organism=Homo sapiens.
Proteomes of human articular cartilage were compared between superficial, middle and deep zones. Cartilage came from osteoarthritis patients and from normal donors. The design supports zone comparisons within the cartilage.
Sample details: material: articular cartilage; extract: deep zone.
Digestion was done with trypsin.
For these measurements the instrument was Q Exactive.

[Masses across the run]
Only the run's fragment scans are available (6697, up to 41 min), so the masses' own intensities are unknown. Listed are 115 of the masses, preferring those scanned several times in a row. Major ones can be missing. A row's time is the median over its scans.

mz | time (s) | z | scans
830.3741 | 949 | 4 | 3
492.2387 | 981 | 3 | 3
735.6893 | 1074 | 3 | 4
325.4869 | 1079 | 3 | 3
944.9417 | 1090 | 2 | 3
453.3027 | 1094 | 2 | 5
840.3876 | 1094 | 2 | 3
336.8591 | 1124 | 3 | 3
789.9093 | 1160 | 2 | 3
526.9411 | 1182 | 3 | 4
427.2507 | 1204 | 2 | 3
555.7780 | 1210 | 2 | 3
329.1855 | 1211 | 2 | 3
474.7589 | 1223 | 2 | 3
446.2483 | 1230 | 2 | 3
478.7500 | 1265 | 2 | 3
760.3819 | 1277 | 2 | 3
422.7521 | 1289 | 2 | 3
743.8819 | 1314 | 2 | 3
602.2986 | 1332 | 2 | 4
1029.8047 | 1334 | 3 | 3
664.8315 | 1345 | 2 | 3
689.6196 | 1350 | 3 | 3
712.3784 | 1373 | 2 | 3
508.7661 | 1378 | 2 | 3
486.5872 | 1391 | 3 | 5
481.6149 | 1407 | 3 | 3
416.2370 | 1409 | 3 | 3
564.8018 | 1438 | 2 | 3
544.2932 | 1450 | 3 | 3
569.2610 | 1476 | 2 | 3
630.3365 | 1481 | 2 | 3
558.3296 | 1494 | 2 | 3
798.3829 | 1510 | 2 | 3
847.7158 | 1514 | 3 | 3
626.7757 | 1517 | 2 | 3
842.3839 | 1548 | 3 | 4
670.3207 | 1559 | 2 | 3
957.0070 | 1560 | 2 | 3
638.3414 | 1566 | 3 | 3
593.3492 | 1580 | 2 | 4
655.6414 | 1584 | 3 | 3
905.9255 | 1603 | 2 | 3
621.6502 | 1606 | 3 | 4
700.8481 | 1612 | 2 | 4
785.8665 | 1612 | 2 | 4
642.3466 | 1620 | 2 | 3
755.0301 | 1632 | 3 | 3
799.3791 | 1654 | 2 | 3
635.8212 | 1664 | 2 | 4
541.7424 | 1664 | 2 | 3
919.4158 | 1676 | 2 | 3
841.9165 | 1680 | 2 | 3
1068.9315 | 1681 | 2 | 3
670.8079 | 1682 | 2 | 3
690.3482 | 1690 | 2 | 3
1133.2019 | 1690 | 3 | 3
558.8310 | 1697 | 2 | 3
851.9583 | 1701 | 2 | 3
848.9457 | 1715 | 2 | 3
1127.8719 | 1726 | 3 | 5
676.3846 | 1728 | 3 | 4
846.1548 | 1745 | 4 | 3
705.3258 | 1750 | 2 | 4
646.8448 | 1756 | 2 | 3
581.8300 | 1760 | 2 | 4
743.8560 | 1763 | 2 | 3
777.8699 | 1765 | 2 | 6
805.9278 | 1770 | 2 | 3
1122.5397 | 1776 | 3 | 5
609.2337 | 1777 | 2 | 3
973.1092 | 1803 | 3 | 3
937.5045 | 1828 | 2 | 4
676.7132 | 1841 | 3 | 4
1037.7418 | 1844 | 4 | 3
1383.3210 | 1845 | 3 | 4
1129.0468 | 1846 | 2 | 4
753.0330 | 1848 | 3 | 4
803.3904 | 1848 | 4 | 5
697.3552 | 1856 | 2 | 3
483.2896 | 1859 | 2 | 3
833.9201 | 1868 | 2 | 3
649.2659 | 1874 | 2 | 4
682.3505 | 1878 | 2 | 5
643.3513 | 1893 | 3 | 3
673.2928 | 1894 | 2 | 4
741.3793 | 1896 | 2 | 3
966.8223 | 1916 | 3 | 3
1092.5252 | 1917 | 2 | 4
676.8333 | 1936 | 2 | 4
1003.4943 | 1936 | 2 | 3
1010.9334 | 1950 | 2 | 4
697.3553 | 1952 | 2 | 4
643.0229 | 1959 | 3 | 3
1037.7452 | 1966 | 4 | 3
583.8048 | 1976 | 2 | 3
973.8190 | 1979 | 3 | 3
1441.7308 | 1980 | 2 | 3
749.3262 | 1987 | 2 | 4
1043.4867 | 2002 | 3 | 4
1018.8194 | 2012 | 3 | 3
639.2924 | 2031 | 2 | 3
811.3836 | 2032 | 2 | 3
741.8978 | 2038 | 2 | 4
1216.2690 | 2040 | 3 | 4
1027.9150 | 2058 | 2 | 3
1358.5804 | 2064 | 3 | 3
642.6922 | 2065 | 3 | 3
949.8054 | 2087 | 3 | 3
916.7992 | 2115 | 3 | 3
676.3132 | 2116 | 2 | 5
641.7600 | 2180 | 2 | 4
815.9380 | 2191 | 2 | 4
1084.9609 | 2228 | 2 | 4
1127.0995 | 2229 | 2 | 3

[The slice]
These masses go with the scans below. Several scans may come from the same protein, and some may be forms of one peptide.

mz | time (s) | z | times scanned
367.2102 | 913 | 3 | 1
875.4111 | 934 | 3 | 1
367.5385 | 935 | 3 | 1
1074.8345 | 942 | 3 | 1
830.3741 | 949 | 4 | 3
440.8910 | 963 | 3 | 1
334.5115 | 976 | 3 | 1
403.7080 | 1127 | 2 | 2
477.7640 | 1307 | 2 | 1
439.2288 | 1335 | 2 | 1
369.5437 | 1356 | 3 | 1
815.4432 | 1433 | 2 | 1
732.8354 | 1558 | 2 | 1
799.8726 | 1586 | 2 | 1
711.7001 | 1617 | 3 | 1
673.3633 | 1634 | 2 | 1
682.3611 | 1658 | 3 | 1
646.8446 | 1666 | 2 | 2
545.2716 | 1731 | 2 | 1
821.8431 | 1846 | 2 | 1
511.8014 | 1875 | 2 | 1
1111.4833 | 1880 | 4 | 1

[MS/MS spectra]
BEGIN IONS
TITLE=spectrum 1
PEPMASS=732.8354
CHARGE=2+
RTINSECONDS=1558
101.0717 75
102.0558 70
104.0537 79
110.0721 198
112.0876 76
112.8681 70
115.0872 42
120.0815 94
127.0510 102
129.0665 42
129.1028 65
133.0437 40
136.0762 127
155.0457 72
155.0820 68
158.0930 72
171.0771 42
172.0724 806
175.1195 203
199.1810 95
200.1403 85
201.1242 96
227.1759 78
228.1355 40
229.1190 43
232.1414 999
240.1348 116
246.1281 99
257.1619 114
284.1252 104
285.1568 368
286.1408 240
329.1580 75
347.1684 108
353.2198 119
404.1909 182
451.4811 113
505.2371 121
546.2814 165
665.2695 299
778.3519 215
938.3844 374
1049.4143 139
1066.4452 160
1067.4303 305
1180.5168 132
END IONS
Annotation: y1 +R at 175.1195; y2 +G at 232.1414; y3 +N[+0.9840] at 347.1684; y4 +G at 404.1909; y5 +T at 505.2371; y6 +C[+57.0215] at 665.2695; y7 +I at 778.3519; y8 +C[+57.0215] at 938.3844; y9 +Q[+0.9840] at 1067.4303; y10 +L at 1180.5168; b2 +GN at 172.0724; b3 +L at 285.1568; y1-17 at 158.0930; y3-18 at 329.1580; y9-18 at 1049.4143; b2-17 at 155.0457; a3 at 257.1619; internal LL-28 at 199.1810; internal NL-28 at 200.1403; internal LL at 227.1759; internal NL at 228.1355; imm(R-17) at 112.0876; imm(C(cam)) at 133.0437
Possible peptides:
* GNLLQ[+0.9840]C[+57.0215]IC[+57.0215]TGN[+0.9840]GR (0.95)

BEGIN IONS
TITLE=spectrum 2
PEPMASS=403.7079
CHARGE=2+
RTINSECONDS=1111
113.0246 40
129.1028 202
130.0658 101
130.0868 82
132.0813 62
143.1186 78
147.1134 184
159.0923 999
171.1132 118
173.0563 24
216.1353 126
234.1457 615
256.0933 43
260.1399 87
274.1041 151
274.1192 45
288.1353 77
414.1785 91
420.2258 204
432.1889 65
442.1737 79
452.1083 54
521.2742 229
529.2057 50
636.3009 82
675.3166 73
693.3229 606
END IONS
Annotation: y1 +K at 147.1134; y2 +S at 234.1457; y3 +W at 420.2258; y4 +T at 521.2742; y5 +D at 636.3009; y6 +G at 693.3229; b2 +IG at 171.1132; y1-18 at 129.1028; y1-17 at 130.0868; y2-18 at 216.1353; y6-18 at 675.3166; a2 at 143.1186; internal GD at 173.0563; internal GDT-18 at 256.0933; internal TW-28 at 260.1399; internal GDT at 274.1041; internal WS at 274.1192; internal TW at 288.1353; imm(W) at 159.0923
Possible peptides:
* IGDTWSK (0.99)

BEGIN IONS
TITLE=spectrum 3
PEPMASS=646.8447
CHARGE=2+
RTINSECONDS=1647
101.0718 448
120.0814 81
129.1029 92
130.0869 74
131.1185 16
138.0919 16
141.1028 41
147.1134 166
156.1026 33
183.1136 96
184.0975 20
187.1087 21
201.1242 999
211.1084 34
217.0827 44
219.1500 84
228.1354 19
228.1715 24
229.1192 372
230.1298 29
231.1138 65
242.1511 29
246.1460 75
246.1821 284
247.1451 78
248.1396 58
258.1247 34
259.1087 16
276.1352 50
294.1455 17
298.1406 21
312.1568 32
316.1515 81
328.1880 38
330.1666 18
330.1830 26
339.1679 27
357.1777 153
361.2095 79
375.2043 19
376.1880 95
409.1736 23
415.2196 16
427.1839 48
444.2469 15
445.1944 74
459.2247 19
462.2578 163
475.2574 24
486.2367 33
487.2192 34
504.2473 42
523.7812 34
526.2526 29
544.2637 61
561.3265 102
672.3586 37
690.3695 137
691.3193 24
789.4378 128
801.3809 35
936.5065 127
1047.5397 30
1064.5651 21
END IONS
Annotation: y1 +K at 147.1134; y2 +V at 246.1821; y3 +D at 361.2095; y4 +T at 462.2578; y5 +V at 561.3265; y6 +E at 690.3695; y7 +V at 789.4378; y8 +F at 936.5065; y9 +Q at 1064.5651; b2 +DL at 229.1192; b3 +Q at 357.1777; b4 +F at 504.2473; y1-18 at 129.1029; y1-17 at 130.0869; y2-18 at 228.1715; y4-18 at 444.2469; y6-18 at 672.3586; y9-17 at 1047.5397; y9-18^2+ at 523.7812; b2-18 at 211.1084; b3-18 at 339.1679; b4-18 at 486.2367; b4-17 at 487.2192; a2 at 201.1242; internal TD at 217.0827; internal FV-28 at 219.1500; internal LQ at 242.1511; internal FV at 247.1451; internal QF-28 at 248.1396; internal QF at 276.1352; internal VTD-18 at 298.1406; internal EVT-18 at 312.1568; internal VTD at 316.1515; internal VEV at 328.1880; internal EVT at 330.1666; internal QFV at 375.2043; internal FVE at 376.1880; internal VTDV at 415.2196; internal EVTD at 445.1944; internal FVEV at 475.2574; imm(Q) at 101.0718; imm(F) at 120.0814
Possible peptides:
* DLQFVEVTDVK (0.99)

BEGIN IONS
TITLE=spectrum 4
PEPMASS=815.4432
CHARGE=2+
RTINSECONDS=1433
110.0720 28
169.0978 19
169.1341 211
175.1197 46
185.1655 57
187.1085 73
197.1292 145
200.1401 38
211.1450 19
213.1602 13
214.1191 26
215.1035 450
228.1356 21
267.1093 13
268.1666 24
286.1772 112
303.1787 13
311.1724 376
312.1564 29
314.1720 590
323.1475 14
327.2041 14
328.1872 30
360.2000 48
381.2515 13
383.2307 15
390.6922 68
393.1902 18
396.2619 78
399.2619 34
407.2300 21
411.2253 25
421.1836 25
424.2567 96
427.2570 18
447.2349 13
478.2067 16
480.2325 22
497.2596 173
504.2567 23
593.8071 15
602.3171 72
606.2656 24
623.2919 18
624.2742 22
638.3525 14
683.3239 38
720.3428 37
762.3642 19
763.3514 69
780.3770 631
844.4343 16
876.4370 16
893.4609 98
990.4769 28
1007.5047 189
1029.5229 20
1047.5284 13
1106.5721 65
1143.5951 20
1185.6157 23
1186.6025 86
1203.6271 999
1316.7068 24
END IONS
Annotation: y1 +R at 175.1197; y2 +Q at 303.1787; y3 +G at 360.2000; y4 +H at 497.2596; y6 +GE at 683.3239; y7 +P at 780.3770; y7^2+ at 390.6922; y8 +L at 893.4609; y8^2+ at 447.2349; y9 +N at 1007.5047; y9^2+ at 504.2567; y10 +V at 1106.5721; y11 +P at 1203.6271; y11^2+ at 602.3171; y12 +I at 1316.7068; b2 +VD at 215.1035; b3 +V at 314.1720; b4 +I at 427.2570; y4-17 at 480.2325; y7-18 at 762.3642; y7-17 at 763.3514; y8-17 at 876.4370; y9-17 at 990.4769; y11-18 at 1185.6157; y11-17 at 1186.6025; y11-17^2+ at 593.8071; a2 at 187.1085; a3 at 286.1772; a4 at 399.2619; internal PV-28 at 169.1341; internal VI-28 at 185.1655; internal PV at 197.1292; internal NL-28 at 200.1401; internal IP at 211.1450; internal VI at 213.1602; internal VN at 214.1191; internal NL at 228.1356; internal EH at 267.1093; internal LPG at 268.1666; internal PVN at 311.1724; internal HGQ at 323.1475; internal VNL at 327.2041; internal DVI at 328.1872; internal PGEH at 421.1836; internal IPVN at 424.2567; internal PGEHG at 478.2067; internal PGEHGQ at 606.2656; imm(H) at 110.0720
Possible peptides:
* VDVIPVNLPGEHGQR (0.99)

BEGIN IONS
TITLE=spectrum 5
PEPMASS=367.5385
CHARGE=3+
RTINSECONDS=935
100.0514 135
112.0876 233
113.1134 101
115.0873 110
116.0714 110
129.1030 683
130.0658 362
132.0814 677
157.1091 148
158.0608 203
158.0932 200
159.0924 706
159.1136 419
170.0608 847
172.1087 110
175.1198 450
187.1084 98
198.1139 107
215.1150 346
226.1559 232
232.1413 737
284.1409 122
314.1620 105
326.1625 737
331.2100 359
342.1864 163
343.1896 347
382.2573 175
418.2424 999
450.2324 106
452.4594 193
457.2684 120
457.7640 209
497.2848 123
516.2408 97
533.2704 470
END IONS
Annotation: y1 +R at 175.1198; y2 +G at 232.1413; y3 +V at 331.2100; y4 +S at 418.2424; y5 +N[+0.9840] at 533.2704; y8^2+ +RPK at 457.7640; b2 +WR at 343.1896; b5^2+ +PKN[+0.9840] at 342.1864; y1-18 at 157.1091; y1-17 at 158.0932; y2-17 at 215.1150; y5-17 at 516.2408; b2-17 at 326.1625; internal SV-28 at 159.1136; internal SV at 187.1084; internal PK at 226.1559; internal RPK at 382.2573; internal RPKN[+0.9840] at 497.2848; imm(R-17) at 112.0876; imm(W) at 159.0924
Possible peptides:
* WRPKN[+0.9840]SVGR (0.99)

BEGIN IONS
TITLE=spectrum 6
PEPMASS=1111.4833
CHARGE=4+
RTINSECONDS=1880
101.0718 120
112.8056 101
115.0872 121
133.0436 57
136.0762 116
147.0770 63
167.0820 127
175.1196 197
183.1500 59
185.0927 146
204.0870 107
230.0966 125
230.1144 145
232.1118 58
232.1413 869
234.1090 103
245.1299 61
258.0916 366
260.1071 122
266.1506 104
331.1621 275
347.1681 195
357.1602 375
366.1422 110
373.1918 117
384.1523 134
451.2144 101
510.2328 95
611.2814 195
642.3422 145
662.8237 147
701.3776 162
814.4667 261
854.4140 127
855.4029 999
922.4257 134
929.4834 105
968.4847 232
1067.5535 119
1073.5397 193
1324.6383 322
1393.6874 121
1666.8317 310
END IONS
Annotation: y1 +R at 175.1196; y2 +G at 232.1413; y3 +N[+0.9840] at 347.1681; y4 +Y at 510.2328; y5 +T at 611.2814; y7 +PF at 855.4029; y8 +L at 968.4847; y9 +V at 1067.5535; y11 +PC[+57.0215] at 1324.6383; y11^2+ at 662.8237; b2 +QM at 260.1071; b3 +L at 373.1918; a1 at 101.0718; a2 at 232.1118; internal PC[+57.0215]-28 at 230.0966; internal TQ at 230.1144; internal PF at 245.1299; internal PC[+57.0215] at 258.0916; internal TQT at 331.1621; internal PC[+57.0215]V at 357.1602; imm(C(cam)) at 133.0436; imm(Y) at 136.0762
Possible peptides:
* QMLC[+57.0215]TC[+57.0215]LGN[+0.9840]GVSC[+57.0215]QETAVTQTYGGNSNGEPC[+57.0215]VLPFTYN[+0.9840]GR (0.35)
* QMLC[+57.0215]TC[+57.0215]LGNGVSC[+57.0215]QETAVTQTYGGNSN[+0.9840]GEPC[+57.0215]VLPFTYN[+0.9840]GR (0.30)
* QMLC[+57.0215]TC[+57.0215]LGNGVSC[+57.0215]QETAVTQTYGGN[+0.9840]SNGEPC[+57.0215]VLPFTYN[+0.9840]GR (0.05)

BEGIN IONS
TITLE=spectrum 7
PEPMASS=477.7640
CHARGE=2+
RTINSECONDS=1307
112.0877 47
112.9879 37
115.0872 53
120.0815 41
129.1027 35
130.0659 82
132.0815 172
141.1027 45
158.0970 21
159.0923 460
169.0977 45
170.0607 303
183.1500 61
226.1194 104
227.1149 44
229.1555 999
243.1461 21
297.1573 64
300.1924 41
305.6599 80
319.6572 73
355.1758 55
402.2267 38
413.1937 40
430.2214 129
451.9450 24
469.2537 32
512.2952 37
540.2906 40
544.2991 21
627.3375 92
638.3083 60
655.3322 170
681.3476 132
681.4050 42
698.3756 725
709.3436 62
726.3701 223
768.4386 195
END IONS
Annotation: y2 +PI at 229.1555; y3 +A at 300.1924; y6 +RPQ at 681.4050; y7 +S at 768.4386; b3 +WSR at 430.2214; b5 +PQ at 655.3322; b6 +A at 726.3701; b3-17 at 413.1937; b5-17 at 638.3083; b5-17^2+ at 319.6572; b6-17 at 709.3436; b6-17^2+ at 355.1758; a3 at 402.2267; a5 at 627.3375; a6 at 698.3756; prec-17^2+ at 469.2537; internal AP-28 at 141.1027; internal AP at 169.0977; internal PQ at 226.1194; internal PQA at 297.1573; imm(R-17) at 112.0877; imm(W) at 159.0923
Possible peptides:
* WSRPQAPI (0.99)

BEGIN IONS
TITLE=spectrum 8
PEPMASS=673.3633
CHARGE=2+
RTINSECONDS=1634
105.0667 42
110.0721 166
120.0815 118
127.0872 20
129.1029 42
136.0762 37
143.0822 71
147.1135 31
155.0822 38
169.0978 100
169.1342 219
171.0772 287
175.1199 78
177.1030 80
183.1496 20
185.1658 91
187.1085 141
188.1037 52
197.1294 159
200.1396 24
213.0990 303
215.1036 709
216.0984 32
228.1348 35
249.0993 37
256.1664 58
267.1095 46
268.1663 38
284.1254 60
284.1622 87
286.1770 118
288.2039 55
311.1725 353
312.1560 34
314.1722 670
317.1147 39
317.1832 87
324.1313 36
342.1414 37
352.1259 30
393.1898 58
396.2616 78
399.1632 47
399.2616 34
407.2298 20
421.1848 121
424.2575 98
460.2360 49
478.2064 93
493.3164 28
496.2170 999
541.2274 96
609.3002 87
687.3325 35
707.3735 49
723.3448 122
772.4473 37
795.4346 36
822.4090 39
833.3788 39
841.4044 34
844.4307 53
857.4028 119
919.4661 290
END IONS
Compared with scan 4, this peptide measures about 284.16 Da lighter. Shared peaks include that scan's b2 and b3. Moved by the same mass: that scan's y4 to 213.0990 (y2 here), y6 to 399.1632 (y4 here), y7 to 496.2170 (y5 here), y8 to 609.3002 (y6 here), y9 to 723.3448 (y7 here).
Annotation: y2 +HG at 213.0990; y3 +E at 342.1414; y4 +G at 399.1632; y5 +P at 496.2170; y6 +L at 609.3002; y7 +N at 723.3448; y8 +V at 822.4090; y9 +P at 919.4661; y9^2+ at 460.2360; b2 +VD at 215.1036; b3 +V at 314.1722; y3-18 at 324.1313; y5-18 at 478.2064; a2 at 187.1085; a3 at 286.1770; internal PG-28 at 127.0872; internal PG at 155.0822; internal PV-28 at 169.1342; internal PV at 197.1294; internal NL-28 at 200.1396; internal NL at 228.1348; internal EH-18 at 249.0993; internal EH at 267.1095; internal LPG at 268.1663; internal PGE at 284.1254; internal PVN at 311.1725; internal PGEH at 421.1848; internal IPVN at 424.2575; imm(H) at 110.0721
Possible peptides:
* VDVIPVNLPGEHG (0.99)

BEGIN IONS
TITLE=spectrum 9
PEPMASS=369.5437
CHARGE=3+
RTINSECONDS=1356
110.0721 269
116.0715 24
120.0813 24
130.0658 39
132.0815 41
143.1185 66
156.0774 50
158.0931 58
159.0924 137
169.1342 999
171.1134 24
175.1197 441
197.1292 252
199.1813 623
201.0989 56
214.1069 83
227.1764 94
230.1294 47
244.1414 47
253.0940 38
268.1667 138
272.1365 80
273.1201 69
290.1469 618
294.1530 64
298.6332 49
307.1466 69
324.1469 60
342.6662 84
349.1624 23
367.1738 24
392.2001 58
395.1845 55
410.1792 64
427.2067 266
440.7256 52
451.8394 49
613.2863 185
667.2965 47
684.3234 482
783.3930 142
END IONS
Annotation: y1 +R at 175.1197; y2 +N[+0.9840] at 290.1469; y3 +H at 427.2067; y3^2+ at 214.1069; y4 +W at 613.2863; y4^2+ at 307.1466; y5 +A at 684.3234; y5^2+ at 342.6662; y6 +V at 783.3930; y6^2+ at 392.2001; y7^2+ +P at 440.7256; y7^3+ at 294.1530; b2 +IL at 227.1764; y1-17 at 158.0931; y2-18 at 272.1365; y2-17 at 273.1201; y3-17 at 410.1792; y4-17^2+ at 298.6332; y5-17 at 667.2965; a2 at 199.1813; internal VA-28 at 143.1185; internal PV-28 at 169.1342; internal VA at 171.1134; internal PV at 197.1292; internal HN[+0.9840] at 253.0940; internal PVA at 268.1667; internal WH at 324.1469; internal AWH at 395.1845; imm(H) at 110.0721; imm(W) at 159.0924
Possible peptides:
* ILPVAWHN[+0.9840]R (0.99)

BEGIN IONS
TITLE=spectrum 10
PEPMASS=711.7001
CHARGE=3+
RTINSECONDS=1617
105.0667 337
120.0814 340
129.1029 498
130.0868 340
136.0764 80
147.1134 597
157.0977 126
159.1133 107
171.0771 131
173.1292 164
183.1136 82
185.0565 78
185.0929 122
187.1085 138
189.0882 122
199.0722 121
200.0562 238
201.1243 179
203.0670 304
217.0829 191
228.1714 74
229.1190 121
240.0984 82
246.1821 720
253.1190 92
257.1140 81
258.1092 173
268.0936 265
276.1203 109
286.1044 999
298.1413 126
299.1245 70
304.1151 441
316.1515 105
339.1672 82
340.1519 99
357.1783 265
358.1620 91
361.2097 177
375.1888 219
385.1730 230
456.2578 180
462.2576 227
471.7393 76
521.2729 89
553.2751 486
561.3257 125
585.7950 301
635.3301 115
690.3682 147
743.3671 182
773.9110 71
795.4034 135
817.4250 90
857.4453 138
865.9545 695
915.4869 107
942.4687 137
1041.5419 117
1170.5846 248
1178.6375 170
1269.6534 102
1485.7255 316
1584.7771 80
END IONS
Against scan 3, this peptide measures about 840.40 Da heavier. Recurring here: scan 3's y1, y2, y3, y4, y5 and y6.
Annotation: y1 +K at 147.1134; y2 +V at 246.1821; y3 +D at 361.2097; y4 +T at 462.2576; y5 +V at 561.3257; y6 +E at 690.3682; y10 at 1178.6375; y13^2+ +PRD at 773.9110; y14^2+ +S at 817.4250; y15^2+ +P at 865.9545; y16^2+ +V at 915.4869; b2 +SD at 203.0670; b3 +T at 304.1151; y1-18 at 129.1029; y1-17 at 130.0868; y2-18 at 228.1714; y15-17^2+ at 857.4453; b2-18 at 185.0565; b3-18 at 286.1044; b4-18 at 385.1730; a3 at 276.1203; internal PS-28 at 157.0977; internal TV-28 at 173.1292; internal TV-18 at 183.1136; internal PS at 185.0929; internal DT-28 at 189.0882; internal DT-18 at 199.0722; internal TV at 201.1243; internal DT at 217.0829; internal DL at 229.1190; internal DTV-18 at 298.1413; internal DTV at 316.1515; internal DLQ[+0.9840] at 358.1620; internal PSPRD at 553.2751; imm(F) at 120.0814
Possible peptides:
* SDTVPSPRDLQ[+0.9840]FVEVTDVK (0.95)

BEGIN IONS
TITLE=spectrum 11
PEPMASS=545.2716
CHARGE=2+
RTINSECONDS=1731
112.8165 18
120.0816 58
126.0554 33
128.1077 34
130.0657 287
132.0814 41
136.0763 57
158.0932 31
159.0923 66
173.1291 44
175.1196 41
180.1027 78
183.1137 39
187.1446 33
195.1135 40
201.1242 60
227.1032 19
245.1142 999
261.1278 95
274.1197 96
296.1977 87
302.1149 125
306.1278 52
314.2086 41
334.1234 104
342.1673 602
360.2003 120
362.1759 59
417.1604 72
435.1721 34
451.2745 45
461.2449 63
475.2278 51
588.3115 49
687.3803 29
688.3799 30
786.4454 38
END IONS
Annotation: y2 +PE at 245.1142; y3 +P at 342.1673; b2 +VT at 201.1242; b3 +I at 314.2086; b4 +M[+15.9949] at 461.2449; y2-18 at 227.1032; b2-18 at 183.1137; b3-18 at 296.1977; a2 at 173.1291; internal PP at 195.1135; internal IM[+15.9949] at 261.1278; internal M[+15.9949]W-28 at 306.1278; internal M[+15.9949]W at 334.1234; internal TIM[+15.9949] at 362.1759; internal M[+15.9949]WT-18 at 417.1604; internal M[+15.9949]WT at 435.1721; imm(W) at 159.0923
Possible peptides:
* VTIM[+15.9949]WTPPE (0.95)

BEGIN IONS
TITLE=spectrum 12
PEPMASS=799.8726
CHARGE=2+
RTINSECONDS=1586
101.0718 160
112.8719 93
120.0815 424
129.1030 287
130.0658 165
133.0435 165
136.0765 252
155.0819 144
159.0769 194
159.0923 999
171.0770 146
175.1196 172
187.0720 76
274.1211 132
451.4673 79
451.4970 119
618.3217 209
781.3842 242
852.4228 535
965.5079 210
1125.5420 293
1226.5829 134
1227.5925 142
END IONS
Annotation: y5 at 618.3217; y6 +Y at 781.3842; y7 +A at 852.4228; y8 +I at 965.5079; y9 +C[+57.0215] at 1125.5420; y10 +T at 1226.5829; b2 +GE at 187.0720; a2 at 159.0769; internal C[+57.0215]I at 274.1211; imm(Q) at 101.0718; imm(C(cam)) at 133.0435; imm(Y) at 136.0765; imm(W) at 159.0923; y10 iso1 at 1227.5925
Possible peptides:
* GEWTC[+57.0215]IAYSQLRD (0.99)

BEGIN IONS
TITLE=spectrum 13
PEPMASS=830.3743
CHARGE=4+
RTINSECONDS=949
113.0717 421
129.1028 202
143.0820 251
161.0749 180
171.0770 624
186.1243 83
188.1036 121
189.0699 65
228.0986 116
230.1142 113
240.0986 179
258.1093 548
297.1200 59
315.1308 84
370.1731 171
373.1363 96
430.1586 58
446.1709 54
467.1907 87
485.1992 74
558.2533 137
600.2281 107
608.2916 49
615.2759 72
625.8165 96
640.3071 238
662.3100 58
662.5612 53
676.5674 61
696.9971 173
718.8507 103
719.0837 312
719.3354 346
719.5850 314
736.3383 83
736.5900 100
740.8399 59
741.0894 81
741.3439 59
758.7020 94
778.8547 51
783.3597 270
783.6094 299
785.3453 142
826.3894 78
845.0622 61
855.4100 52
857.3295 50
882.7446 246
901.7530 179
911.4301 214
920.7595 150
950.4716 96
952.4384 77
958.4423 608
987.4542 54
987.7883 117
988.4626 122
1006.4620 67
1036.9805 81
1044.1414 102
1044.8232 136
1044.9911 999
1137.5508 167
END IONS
Annotation: y10 at 950.4716; y13^2+ +SGR at 625.8165; y15^2+ +GE at 718.8507; y17^2+ +SQ at 826.3894; y19^2+ +P[+15.9949]G at 911.4301; y20^3+ +P at 640.3071; y21^2+ +G at 988.4626; y22^2+ +P[+15.9949] at 1044.9911; y22^3+ at 696.9971; y24^2+ +GK at 1137.5508; y24^3+ at 758.7020; y27^3+ +GSD at 845.0622; y28^3+ +P[+15.9949] at 882.7446; y29^3+ +G at 901.7530; y30^3+ +G at 920.7595; y31^3+ +P[+15.9949] at 958.4423; y32^3+ +S at 987.4542; y33^3+ +G at 1006.4620; y34^3+ +P[+15.9949] at 1044.1414; y34^4+ at 783.3597; b2 +GM at 189.0699; b5 +P[+15.9949]GS at 446.1709; a2 at 161.0749; internal P[+15.9949]GG at 228.0986; internal P[+15.9949]GS-18 at 240.0986; internal P[+15.9949]GS at 258.1093; internal QGE-18 at 297.1200; internal QGE at 315.1308; internal P[+15.9949]GSD at 373.1363; internal P[+15.9949]GSDG at 430.1586; internal P[+15.9949]GSP[+15.9949]GG at 485.1992; internal P[+15.9949]GSDGK at 558.2533; y34^4+ iso1 at 783.6094; y32^3+ iso1 at 987.7883
Possible peptides:
* GMP[+15.9949]GSP[+15.9949]GGP[+15.9949]GSDGKP[+15.9949]GPP[+15.9949]GSQGESGRP[+15.9949]GP[+15.9949]PGPSGPR (0.35)

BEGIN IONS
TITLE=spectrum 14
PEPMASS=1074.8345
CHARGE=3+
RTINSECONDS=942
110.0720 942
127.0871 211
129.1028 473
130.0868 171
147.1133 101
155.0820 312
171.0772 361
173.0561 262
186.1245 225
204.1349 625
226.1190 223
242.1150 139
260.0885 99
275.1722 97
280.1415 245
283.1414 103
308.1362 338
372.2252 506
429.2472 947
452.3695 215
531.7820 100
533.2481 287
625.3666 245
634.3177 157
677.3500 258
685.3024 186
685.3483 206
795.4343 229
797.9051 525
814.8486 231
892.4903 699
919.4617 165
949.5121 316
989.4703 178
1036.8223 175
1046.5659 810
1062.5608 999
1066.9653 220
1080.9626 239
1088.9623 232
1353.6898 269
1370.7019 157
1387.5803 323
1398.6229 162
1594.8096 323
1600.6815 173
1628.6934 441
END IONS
Annotation: y1 +K at 147.1133; y2 +G at 204.1349; y3 +A at 275.1722; y4 +P at 372.2252; y5 +G at 429.2472; y7 +PV at 625.3666; y9 +P[+15.9949]G at 795.4343; y10 +P at 892.4903; y11 +G at 949.5121; y12 +P[+15.9949] at 1062.5608; y12^2+ at 531.7820; y15 +PGH at 1353.6898; y15^2+ at 677.3500; y18 +P[+15.9949]GA at 1594.8096; y18^2+ at 797.9051; b2 +DG at 173.0561; b3 +S at 260.0885; b15 at 1387.5803; b18 +P[+15.9949]GA at 1628.6934; b18^2+ at 814.8486; b24^2+ at 1080.9626; y1-18 at 129.1028; y1-17 at 130.0868; y2-18 at 186.1245; internal PG-28 at 127.0871; internal PG at 155.0820; internal P[+15.9949]G at 171.0772; internal GAP at 226.1190; internal P[+15.9949]GA at 242.1150; internal GAPG at 283.1414; internal GHP[+15.9949] at 308.1362; internal P[+15.9949]GAPGH at 533.2481; imm(H) at 110.0720
Possible peptides:
* DGSP[+15.9949]GGKGDRGENGSP[+15.9949]GAP[+15.9949]GAPGHP[+15.9949]GPP[+15.9949]GPVGPAGK (0.25)
* DGSP[+15.9949]GGKGDRGENGSP[+15.9949]GAP[+15.9949]GAP[+15.9949]GHPGPP[+15.9949]GPVGPAGK (0.05)

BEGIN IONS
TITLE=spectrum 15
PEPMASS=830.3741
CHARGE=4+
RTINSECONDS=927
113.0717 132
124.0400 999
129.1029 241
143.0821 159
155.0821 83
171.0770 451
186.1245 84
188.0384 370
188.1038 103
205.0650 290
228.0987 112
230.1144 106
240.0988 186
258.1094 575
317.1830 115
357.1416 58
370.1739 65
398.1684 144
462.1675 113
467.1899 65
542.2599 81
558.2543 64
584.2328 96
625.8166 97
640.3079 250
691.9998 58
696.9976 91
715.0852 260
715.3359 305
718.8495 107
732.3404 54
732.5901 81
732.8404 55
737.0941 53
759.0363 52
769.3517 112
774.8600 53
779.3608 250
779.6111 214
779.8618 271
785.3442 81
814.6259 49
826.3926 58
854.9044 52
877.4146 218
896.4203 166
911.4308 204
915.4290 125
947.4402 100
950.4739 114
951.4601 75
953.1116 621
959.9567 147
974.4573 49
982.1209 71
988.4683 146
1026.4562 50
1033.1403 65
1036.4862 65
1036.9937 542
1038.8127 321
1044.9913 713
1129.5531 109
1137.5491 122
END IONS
Annotation: y10 at 950.4739; y13^2+ +SGR at 625.8166; y15^2+ +GE at 718.8495; y17^2+ +SQ at 826.3926; y18^2+ +G at 854.9044; y19^2+ +P[+15.9949] at 911.4308; y20^2+ +P at 959.9567; y20^3+ at 640.3079; y21^2+ +G at 988.4683; y22^2+ +P[+15.9949] at 1044.9913; y22^3+ at 696.9976; y24^2+ +GK at 1137.5491; y28^3+ at 877.4146; y29^3+ +G at 896.4203; y30^3+ +G at 915.4290; y31^3+ +P[+15.9949] at 953.1116; y32^3+ +S at 982.1209; y34^3+ +P[+15.9949]G at 1038.8127; y34^4+ at 779.3608; b2 +GM[+15.9949] at 205.0650; b5 +P[+15.9949]GS at 462.1675; y22-17^2+ at 1036.4862; b5-64 at 398.1684; internal P[+15.9949]GG at 228.0987; internal P[+15.9949]GS-18 at 240.0988; internal P[+15.9949]GS at 258.1094; internal PGSD at 357.1416; internal PGSDGK at 542.2599; y34^4+ iso1 at 779.6111; y34^4+ iso2 at 779.8618
Possible peptides:
* GM[+15.9949]P[+15.9949]GSP[+15.9949]GGPGSDGKP[+15.9949]GPP[+15.9949]GSQGESGRP[+15.9949]GPP[+15.9949]GPSGPR (0.10)
* GM[+15.9949]P[+15.9949]GSPGGP[+15.9949]GSDGKP[+15.9949]GPP[+15.9949]GSQGESGRP[+15.9949]GPP[+15.9949]GPSGPR (0.10)
* GM[+15.9949]P[+15.9949]GSP[+15.9949]GGP[+15.9949]GSDGKPGPP[+15.9949]GSQGESGRP[+15.9949]GPP[+15.9949]GPSGPR (0.10)

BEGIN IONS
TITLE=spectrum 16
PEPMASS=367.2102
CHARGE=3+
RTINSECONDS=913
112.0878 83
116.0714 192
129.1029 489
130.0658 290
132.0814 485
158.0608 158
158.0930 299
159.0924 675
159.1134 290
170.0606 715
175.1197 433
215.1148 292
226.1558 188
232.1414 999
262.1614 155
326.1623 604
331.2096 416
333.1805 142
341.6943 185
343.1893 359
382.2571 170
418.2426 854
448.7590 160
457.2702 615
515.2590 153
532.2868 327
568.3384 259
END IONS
Against scan 5, the neutral mass is about 0.98 Da lighter. Shared peaks include that scan's b2, y1, y2, y3 and y4. Moved by the same mass, divided by the ion's charge: scan 5's b5^2+ to 341.6943, y5 to 532.2868, y8^2+ to 457.2702.
Annotation: y1 +R at 175.1197; y2 +G at 232.1414; y3 +V at 331.2096; y4 +S at 418.2426; y5 +N at 532.2868; y8^2+ +RPK at 457.2702; b2 +WR at 343.1893; b4 +PK at 568.3384; b5^2+ +N at 341.6943; y1-17 at 158.0930; y2-17 at 215.1148; y5-17 at 515.2590; y8-17^2+ at 448.7590; b2-17 at 326.1623; b5-17^2+ at 333.1805; internal PK at 226.1558; internal RPK at 382.2571; imm(R-17) at 112.0878; imm(W) at 159.0924
Possible peptides:
* WRPKNSVGR (0.99)

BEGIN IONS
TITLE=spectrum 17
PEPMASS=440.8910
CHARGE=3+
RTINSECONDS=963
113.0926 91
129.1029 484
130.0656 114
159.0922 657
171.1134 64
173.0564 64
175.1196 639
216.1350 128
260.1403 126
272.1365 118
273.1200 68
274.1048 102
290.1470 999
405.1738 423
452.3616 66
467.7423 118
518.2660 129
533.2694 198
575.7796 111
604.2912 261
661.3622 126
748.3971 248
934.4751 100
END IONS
Relative to scan 2, this peptide measures about 514.25 Da heavier. Shared peaks include scan 2's b2. Moved by the same mass: scan 2's y1 to 661.3622 (y5 here), y2 to 748.3971 (y6 here), y3 to 934.4751 (y7 here).
Annotation: y1 +R at 175.1196; y2 +N[+0.9840] at 290.1470; y3 +D at 405.1738; y4 +K at 533.2694; y5 +K at 661.3622; y6 +S at 748.3971; y7 +W at 934.4751; y7^2+ at 467.7423; y8^2+ +T at 518.2660; y9^2+ +D at 575.7796; y10^2+ +G at 604.2912; b2 +IG at 171.1134; y2-18 at 272.1365; y2-17 at 273.1200; internal GD at 173.0564; internal SK at 216.1350; internal GDT at 274.1048; imm(W) at 159.0922
Possible peptides:
* IGDTWSKKDN[+0.9840]R (0.99)

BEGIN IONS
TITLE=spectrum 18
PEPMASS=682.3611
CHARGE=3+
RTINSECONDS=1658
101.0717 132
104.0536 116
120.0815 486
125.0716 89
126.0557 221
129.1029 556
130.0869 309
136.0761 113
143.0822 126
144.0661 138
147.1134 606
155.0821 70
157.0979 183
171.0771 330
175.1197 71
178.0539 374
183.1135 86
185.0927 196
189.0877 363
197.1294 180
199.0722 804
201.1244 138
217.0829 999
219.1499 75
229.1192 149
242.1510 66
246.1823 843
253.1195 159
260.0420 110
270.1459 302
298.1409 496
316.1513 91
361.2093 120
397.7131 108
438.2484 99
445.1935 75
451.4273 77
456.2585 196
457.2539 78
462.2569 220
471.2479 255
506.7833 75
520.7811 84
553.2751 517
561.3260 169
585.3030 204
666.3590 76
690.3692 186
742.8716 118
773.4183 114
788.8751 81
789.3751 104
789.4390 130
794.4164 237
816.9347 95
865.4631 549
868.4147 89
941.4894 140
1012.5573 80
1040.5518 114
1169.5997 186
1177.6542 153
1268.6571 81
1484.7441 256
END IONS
Relative to scan 3, this peptide measures about 752.39 Da heavier. Recurring here: scan 3's y1, y2, y3, y4, y5, y6 and y7.
Annotation: y1 +K at 147.1134; y2 +V at 246.1823; y3 +D at 361.2093; y4 +T at 462.2569; y5 +V at 561.3260; y6 +E at 690.3692; y7 +V at 789.4390; y10 +LQF at 1177.6542; y13^2+ +PRD at 773.4183; y14^2+ +S at 816.9347; y15^2+ +P at 865.4631; b2 +DT at 217.0829; b3 +V at 316.1513; b8 at 868.4147; b13 at 1484.7441; b13^2+ at 742.8716; y1-18 at 129.1029; y1-17 at 130.0869; b2-18 at 199.0722; b3-18 at 298.1409; a2 at 189.0877; internal PS-28 at 157.0979; internal TV-18 at 183.1135; internal PS at 185.0927; internal VP at 197.1294; internal TV at 201.1244; internal DL at 229.1192; internal LQ at 242.1510; internal PSPR at 438.2484; internal EVTD at 445.1935; internal PSPRD at 553.2751; internal PSPRDL at 666.3590; imm(Q) at 101.0717; imm(F) at 120.0815
Possible peptides:
* DTVPSPRDLQFVEVTDVK (0.99)

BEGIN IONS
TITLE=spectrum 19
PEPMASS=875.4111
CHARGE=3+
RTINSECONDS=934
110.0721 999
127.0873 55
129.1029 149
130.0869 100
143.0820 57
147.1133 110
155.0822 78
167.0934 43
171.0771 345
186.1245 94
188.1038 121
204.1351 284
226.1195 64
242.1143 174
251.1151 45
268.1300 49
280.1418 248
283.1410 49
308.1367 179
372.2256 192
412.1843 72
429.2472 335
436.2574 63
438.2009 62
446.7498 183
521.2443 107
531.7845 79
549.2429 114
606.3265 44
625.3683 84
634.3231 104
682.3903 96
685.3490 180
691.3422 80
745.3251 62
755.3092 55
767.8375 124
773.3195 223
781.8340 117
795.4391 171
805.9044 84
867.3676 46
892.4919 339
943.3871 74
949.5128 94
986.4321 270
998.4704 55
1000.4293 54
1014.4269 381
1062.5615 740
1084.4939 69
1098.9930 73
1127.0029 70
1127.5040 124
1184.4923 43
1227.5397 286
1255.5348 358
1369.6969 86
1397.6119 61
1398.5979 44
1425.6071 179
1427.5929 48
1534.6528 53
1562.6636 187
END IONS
Annotation: y1 +K at 147.1133; y2 +G at 204.1351; y4 +PA at 372.2256; y5 +G at 429.2472; y7 +PV at 625.3683; y8 +G at 682.3903; y9 +P[+15.9949] at 795.4391; y10 +P at 892.4919; y10^2+ at 446.7498; y11 +G at 949.5128; y12 +P[+15.9949] at 1062.5615; y12^2+ at 531.7845; y15 +P[+15.9949]GH at 1369.6969; y15^2+ at 685.3490; y18^2+ +P[+15.9949]GA at 805.9044; b8 at 773.3195; b10 +P[+15.9949]G at 943.3871; b11 +A at 1014.4269; b13 +P[+15.9949]G at 1184.4923; b14 +A at 1255.5348; b16 +P[+15.9949]G at 1425.6071; b17 +H at 1562.6636; b17^2+ at 781.8340; b22^2+ at 1000.4293; b25^2+ +PVG at 1127.0029; y1-18 at 129.1029; y1-17 at 130.0869; y2-18 at 186.1245; b8-18 at 755.3092; a8 at 745.3251; a11 at 986.4321; a14 at 1227.5397; a16 at 1397.6119; internal GP-28 at 127.0873; internal P[+15.9949]G-28 at 143.0820; internal GP at 155.0822; internal P[+15.9949]G at 171.0771; internal GPA at 226.1195; internal P[+15.9949]GA at 242.1143; internal HP[+15.9949] at 251.1151; internal P[+15.9949]GP at 268.1300; internal GPAG at 283.1410; internal P[+15.9949]GH at 308.1367; internal P[+15.9949]GAP[+15.9949]G at 412.1843; internal P[+15.9949]GPP[+15.9949]G at 438.2009; internal P[+15.9949]GAP[+15.9949]GH at 549.2429; imm(H) at 110.0721; b25^2+ iso1 at 1127.5040
Possible peptides:
* GDRGENGSP[+15.9949]GAP[+15.9949]GAP[+15.9949]GHP[+15.9949]GPP[+15.9949]GPVGPAGK (0.75)

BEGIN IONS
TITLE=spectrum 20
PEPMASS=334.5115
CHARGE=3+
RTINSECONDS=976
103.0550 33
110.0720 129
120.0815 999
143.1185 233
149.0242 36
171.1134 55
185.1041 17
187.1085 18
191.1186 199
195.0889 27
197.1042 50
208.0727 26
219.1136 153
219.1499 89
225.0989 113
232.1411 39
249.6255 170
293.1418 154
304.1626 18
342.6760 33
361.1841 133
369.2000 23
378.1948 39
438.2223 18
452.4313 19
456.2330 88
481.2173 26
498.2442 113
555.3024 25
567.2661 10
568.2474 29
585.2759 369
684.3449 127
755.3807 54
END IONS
Annotation: y2 +RE at 304.1626; y3 +G at 361.1841; y4 +H at 498.2442; y4^2+ at 249.6255; y5 +S at 585.2759; y5^2+ at 293.1418; y6 +V at 684.3449; y6^2+ at 342.6760; y7 +A at 755.3807; y7^2+ at 378.1948; y4-17 at 481.2173; y5-18 at 567.2661; y5-17 at 568.2474; a2 at 219.1499; internal AV-28 at 143.1185; internal AV at 171.1134; internal VS at 187.1085; internal FA-28 at 191.1186; internal HG at 195.0889; internal SH-28 at 197.1042; internal FA at 219.1136; internal SH at 225.0989; internal SHGR at 438.2223; imm(H) at 110.0720; imm(F) at 120.0815
Possible peptides:
* VFAVSHGRE (0.99)

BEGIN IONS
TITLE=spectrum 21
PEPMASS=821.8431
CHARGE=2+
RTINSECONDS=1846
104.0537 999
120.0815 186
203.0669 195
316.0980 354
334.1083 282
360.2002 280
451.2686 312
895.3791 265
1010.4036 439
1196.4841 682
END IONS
Annotation: none made
Possible peptides: no confident match

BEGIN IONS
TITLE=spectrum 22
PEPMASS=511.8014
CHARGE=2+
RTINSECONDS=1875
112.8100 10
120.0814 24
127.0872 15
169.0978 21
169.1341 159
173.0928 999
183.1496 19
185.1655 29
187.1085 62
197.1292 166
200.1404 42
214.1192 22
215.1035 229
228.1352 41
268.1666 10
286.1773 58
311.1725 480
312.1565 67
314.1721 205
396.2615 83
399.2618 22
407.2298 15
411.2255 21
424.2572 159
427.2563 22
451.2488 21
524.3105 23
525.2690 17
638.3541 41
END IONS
Relative to scan 8, the neutral mass is about 323.12 Da lighter. The peaks in common include scan 8's b2 and b3. Moved by the same mass: scan 8's y5 to 173.0928 (y2 here), y6 to 286.1773 (y3 here).
Annotation: y2 +PG at 173.0928; y3 +L at 286.1773; b2 +VD at 215.1035; b3 +V at 314.1721; b4 +I at 427.2563; b5 +P at 524.3105; y3-18 at 268.1666; a2 at 187.1085; a4 at 399.2618; internal PV-28 at 169.1341; internal PV at 197.1292; internal NL-28 at 200.1404; internal VN at 214.1192; internal NL at 228.1352; internal PVN at 311.1725; internal IPVN at 424.2572
Possible peptides:
* VDVIPVNLPG (0.99)

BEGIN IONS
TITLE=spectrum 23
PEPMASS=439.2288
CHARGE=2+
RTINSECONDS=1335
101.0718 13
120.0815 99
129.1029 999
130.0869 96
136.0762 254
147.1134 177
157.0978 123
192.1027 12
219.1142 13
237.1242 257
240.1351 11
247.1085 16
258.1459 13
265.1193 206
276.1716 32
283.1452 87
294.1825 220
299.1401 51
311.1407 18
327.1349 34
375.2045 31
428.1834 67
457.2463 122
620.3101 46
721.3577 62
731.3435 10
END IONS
Annotation: y1 +K at 147.1134; y2 +F at 294.1825; y3 +Y at 457.2463; y4 +Y at 620.3101; y5 +T at 721.3577; b2 +GV at 157.0978; b3 +T at 258.1459; b6 +YYF at 731.3435; y1-17 at 130.0869; y2-18 at 276.1716; b3-18 at 240.1351; a2 at 129.1029; internal TY-28 at 237.1242; internal TY-18 at 247.1085; internal TY at 265.1193; internal YF-28 at 283.1452; internal YY-28 at 299.1401; internal YF at 311.1407; internal YY at 327.1349; internal TYY at 428.1834; imm(F) at 120.0815; imm(Y) at 136.0762
Possible peptides:
* GVTYYFK (0.99)

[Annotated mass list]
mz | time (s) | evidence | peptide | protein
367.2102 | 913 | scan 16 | WRPKNSVGR | FN1
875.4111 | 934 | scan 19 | GDRGENGSP[+15.9949]GAP[+15.9949]GAP[+15.9949]GHP[+15.9949]GPP[+15.9949]GPVGPAGK (uncertain) | COL3A1, if the peptide is right
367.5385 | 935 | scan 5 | WRPKN[+0.9840]SVGR | FN1
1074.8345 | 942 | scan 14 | DGSP[+15.9949]GGKGDRGENGSP[+15.9949]GAP[+15.9949]GAPGHP[+15.9949]GPP[+15.9949]GPVGPAGK (only a guess) | COL3A1, if the peptide is right
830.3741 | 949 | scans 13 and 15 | GMP[+15.9949]GSP[+15.9949]GGP[+15.9949]GSDGKP[+15.9949]GPP[+15.9949]GSQGESGRP[+15.9949]GP[+15.9949]PGPSGPR (only a guess) | COL3A1, if the peptide is right
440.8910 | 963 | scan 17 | IGDTWSKKDN[+0.9840]R | FN1
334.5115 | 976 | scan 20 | VFAVSHGRE | FN1
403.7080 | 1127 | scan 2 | IGDTWSK | FN1
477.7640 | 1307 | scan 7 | WSRPQAPI | FN1
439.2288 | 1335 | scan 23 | GVTYYFK | FN1
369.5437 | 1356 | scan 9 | ILPVAWHN[+0.9840]R | MFGE8
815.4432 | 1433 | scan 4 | VDVIPVNLPGEHGQR | FN1
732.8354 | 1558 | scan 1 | GNLLQ[+0.9840]C[+57.0215]IC[+57.0215]TGN[+0.9840]GR | FN1
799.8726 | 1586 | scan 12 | GEWTC[+57.0215]IAYSQLRD | FN1
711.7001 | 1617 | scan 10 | SDTVPSPRDLQ[+0.9840]FVEVTDVK | FN1
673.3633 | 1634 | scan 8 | VDVIPVNLPGEHG | FN1
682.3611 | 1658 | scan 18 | DTVPSPRDLQFVEVTDVK | FN1
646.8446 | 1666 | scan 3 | DLQFVEVTDVK | FN1
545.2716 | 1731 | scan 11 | VTIM[+15.9949]WTPPE | FN1
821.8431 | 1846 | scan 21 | unlabelled | -
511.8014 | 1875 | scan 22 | VDVIPVNLPG | FN1
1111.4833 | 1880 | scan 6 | QMLC[+57.0215]TC[+57.0215]LGN[+0.9840]GVSC[+57.0215]QETAVTQTYGGNSNGEPC[+57.0215]VLPFTYN[+0.9840]GR (only a guess) | FN1, if the peptide is right

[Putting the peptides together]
- Scans 1, 2, 3, 4, 5, 7, 8, 10, 11, 12, 16, 17, 18, 20, 22 and 23: 15 peptides of Fibronectin (FN1, P02751). These scans cover residues 242-265, 504-516, 645-653, 831-838, 904-931, 939-953 and 970-985 of its 2477 residues. Scan 6 may belong here too.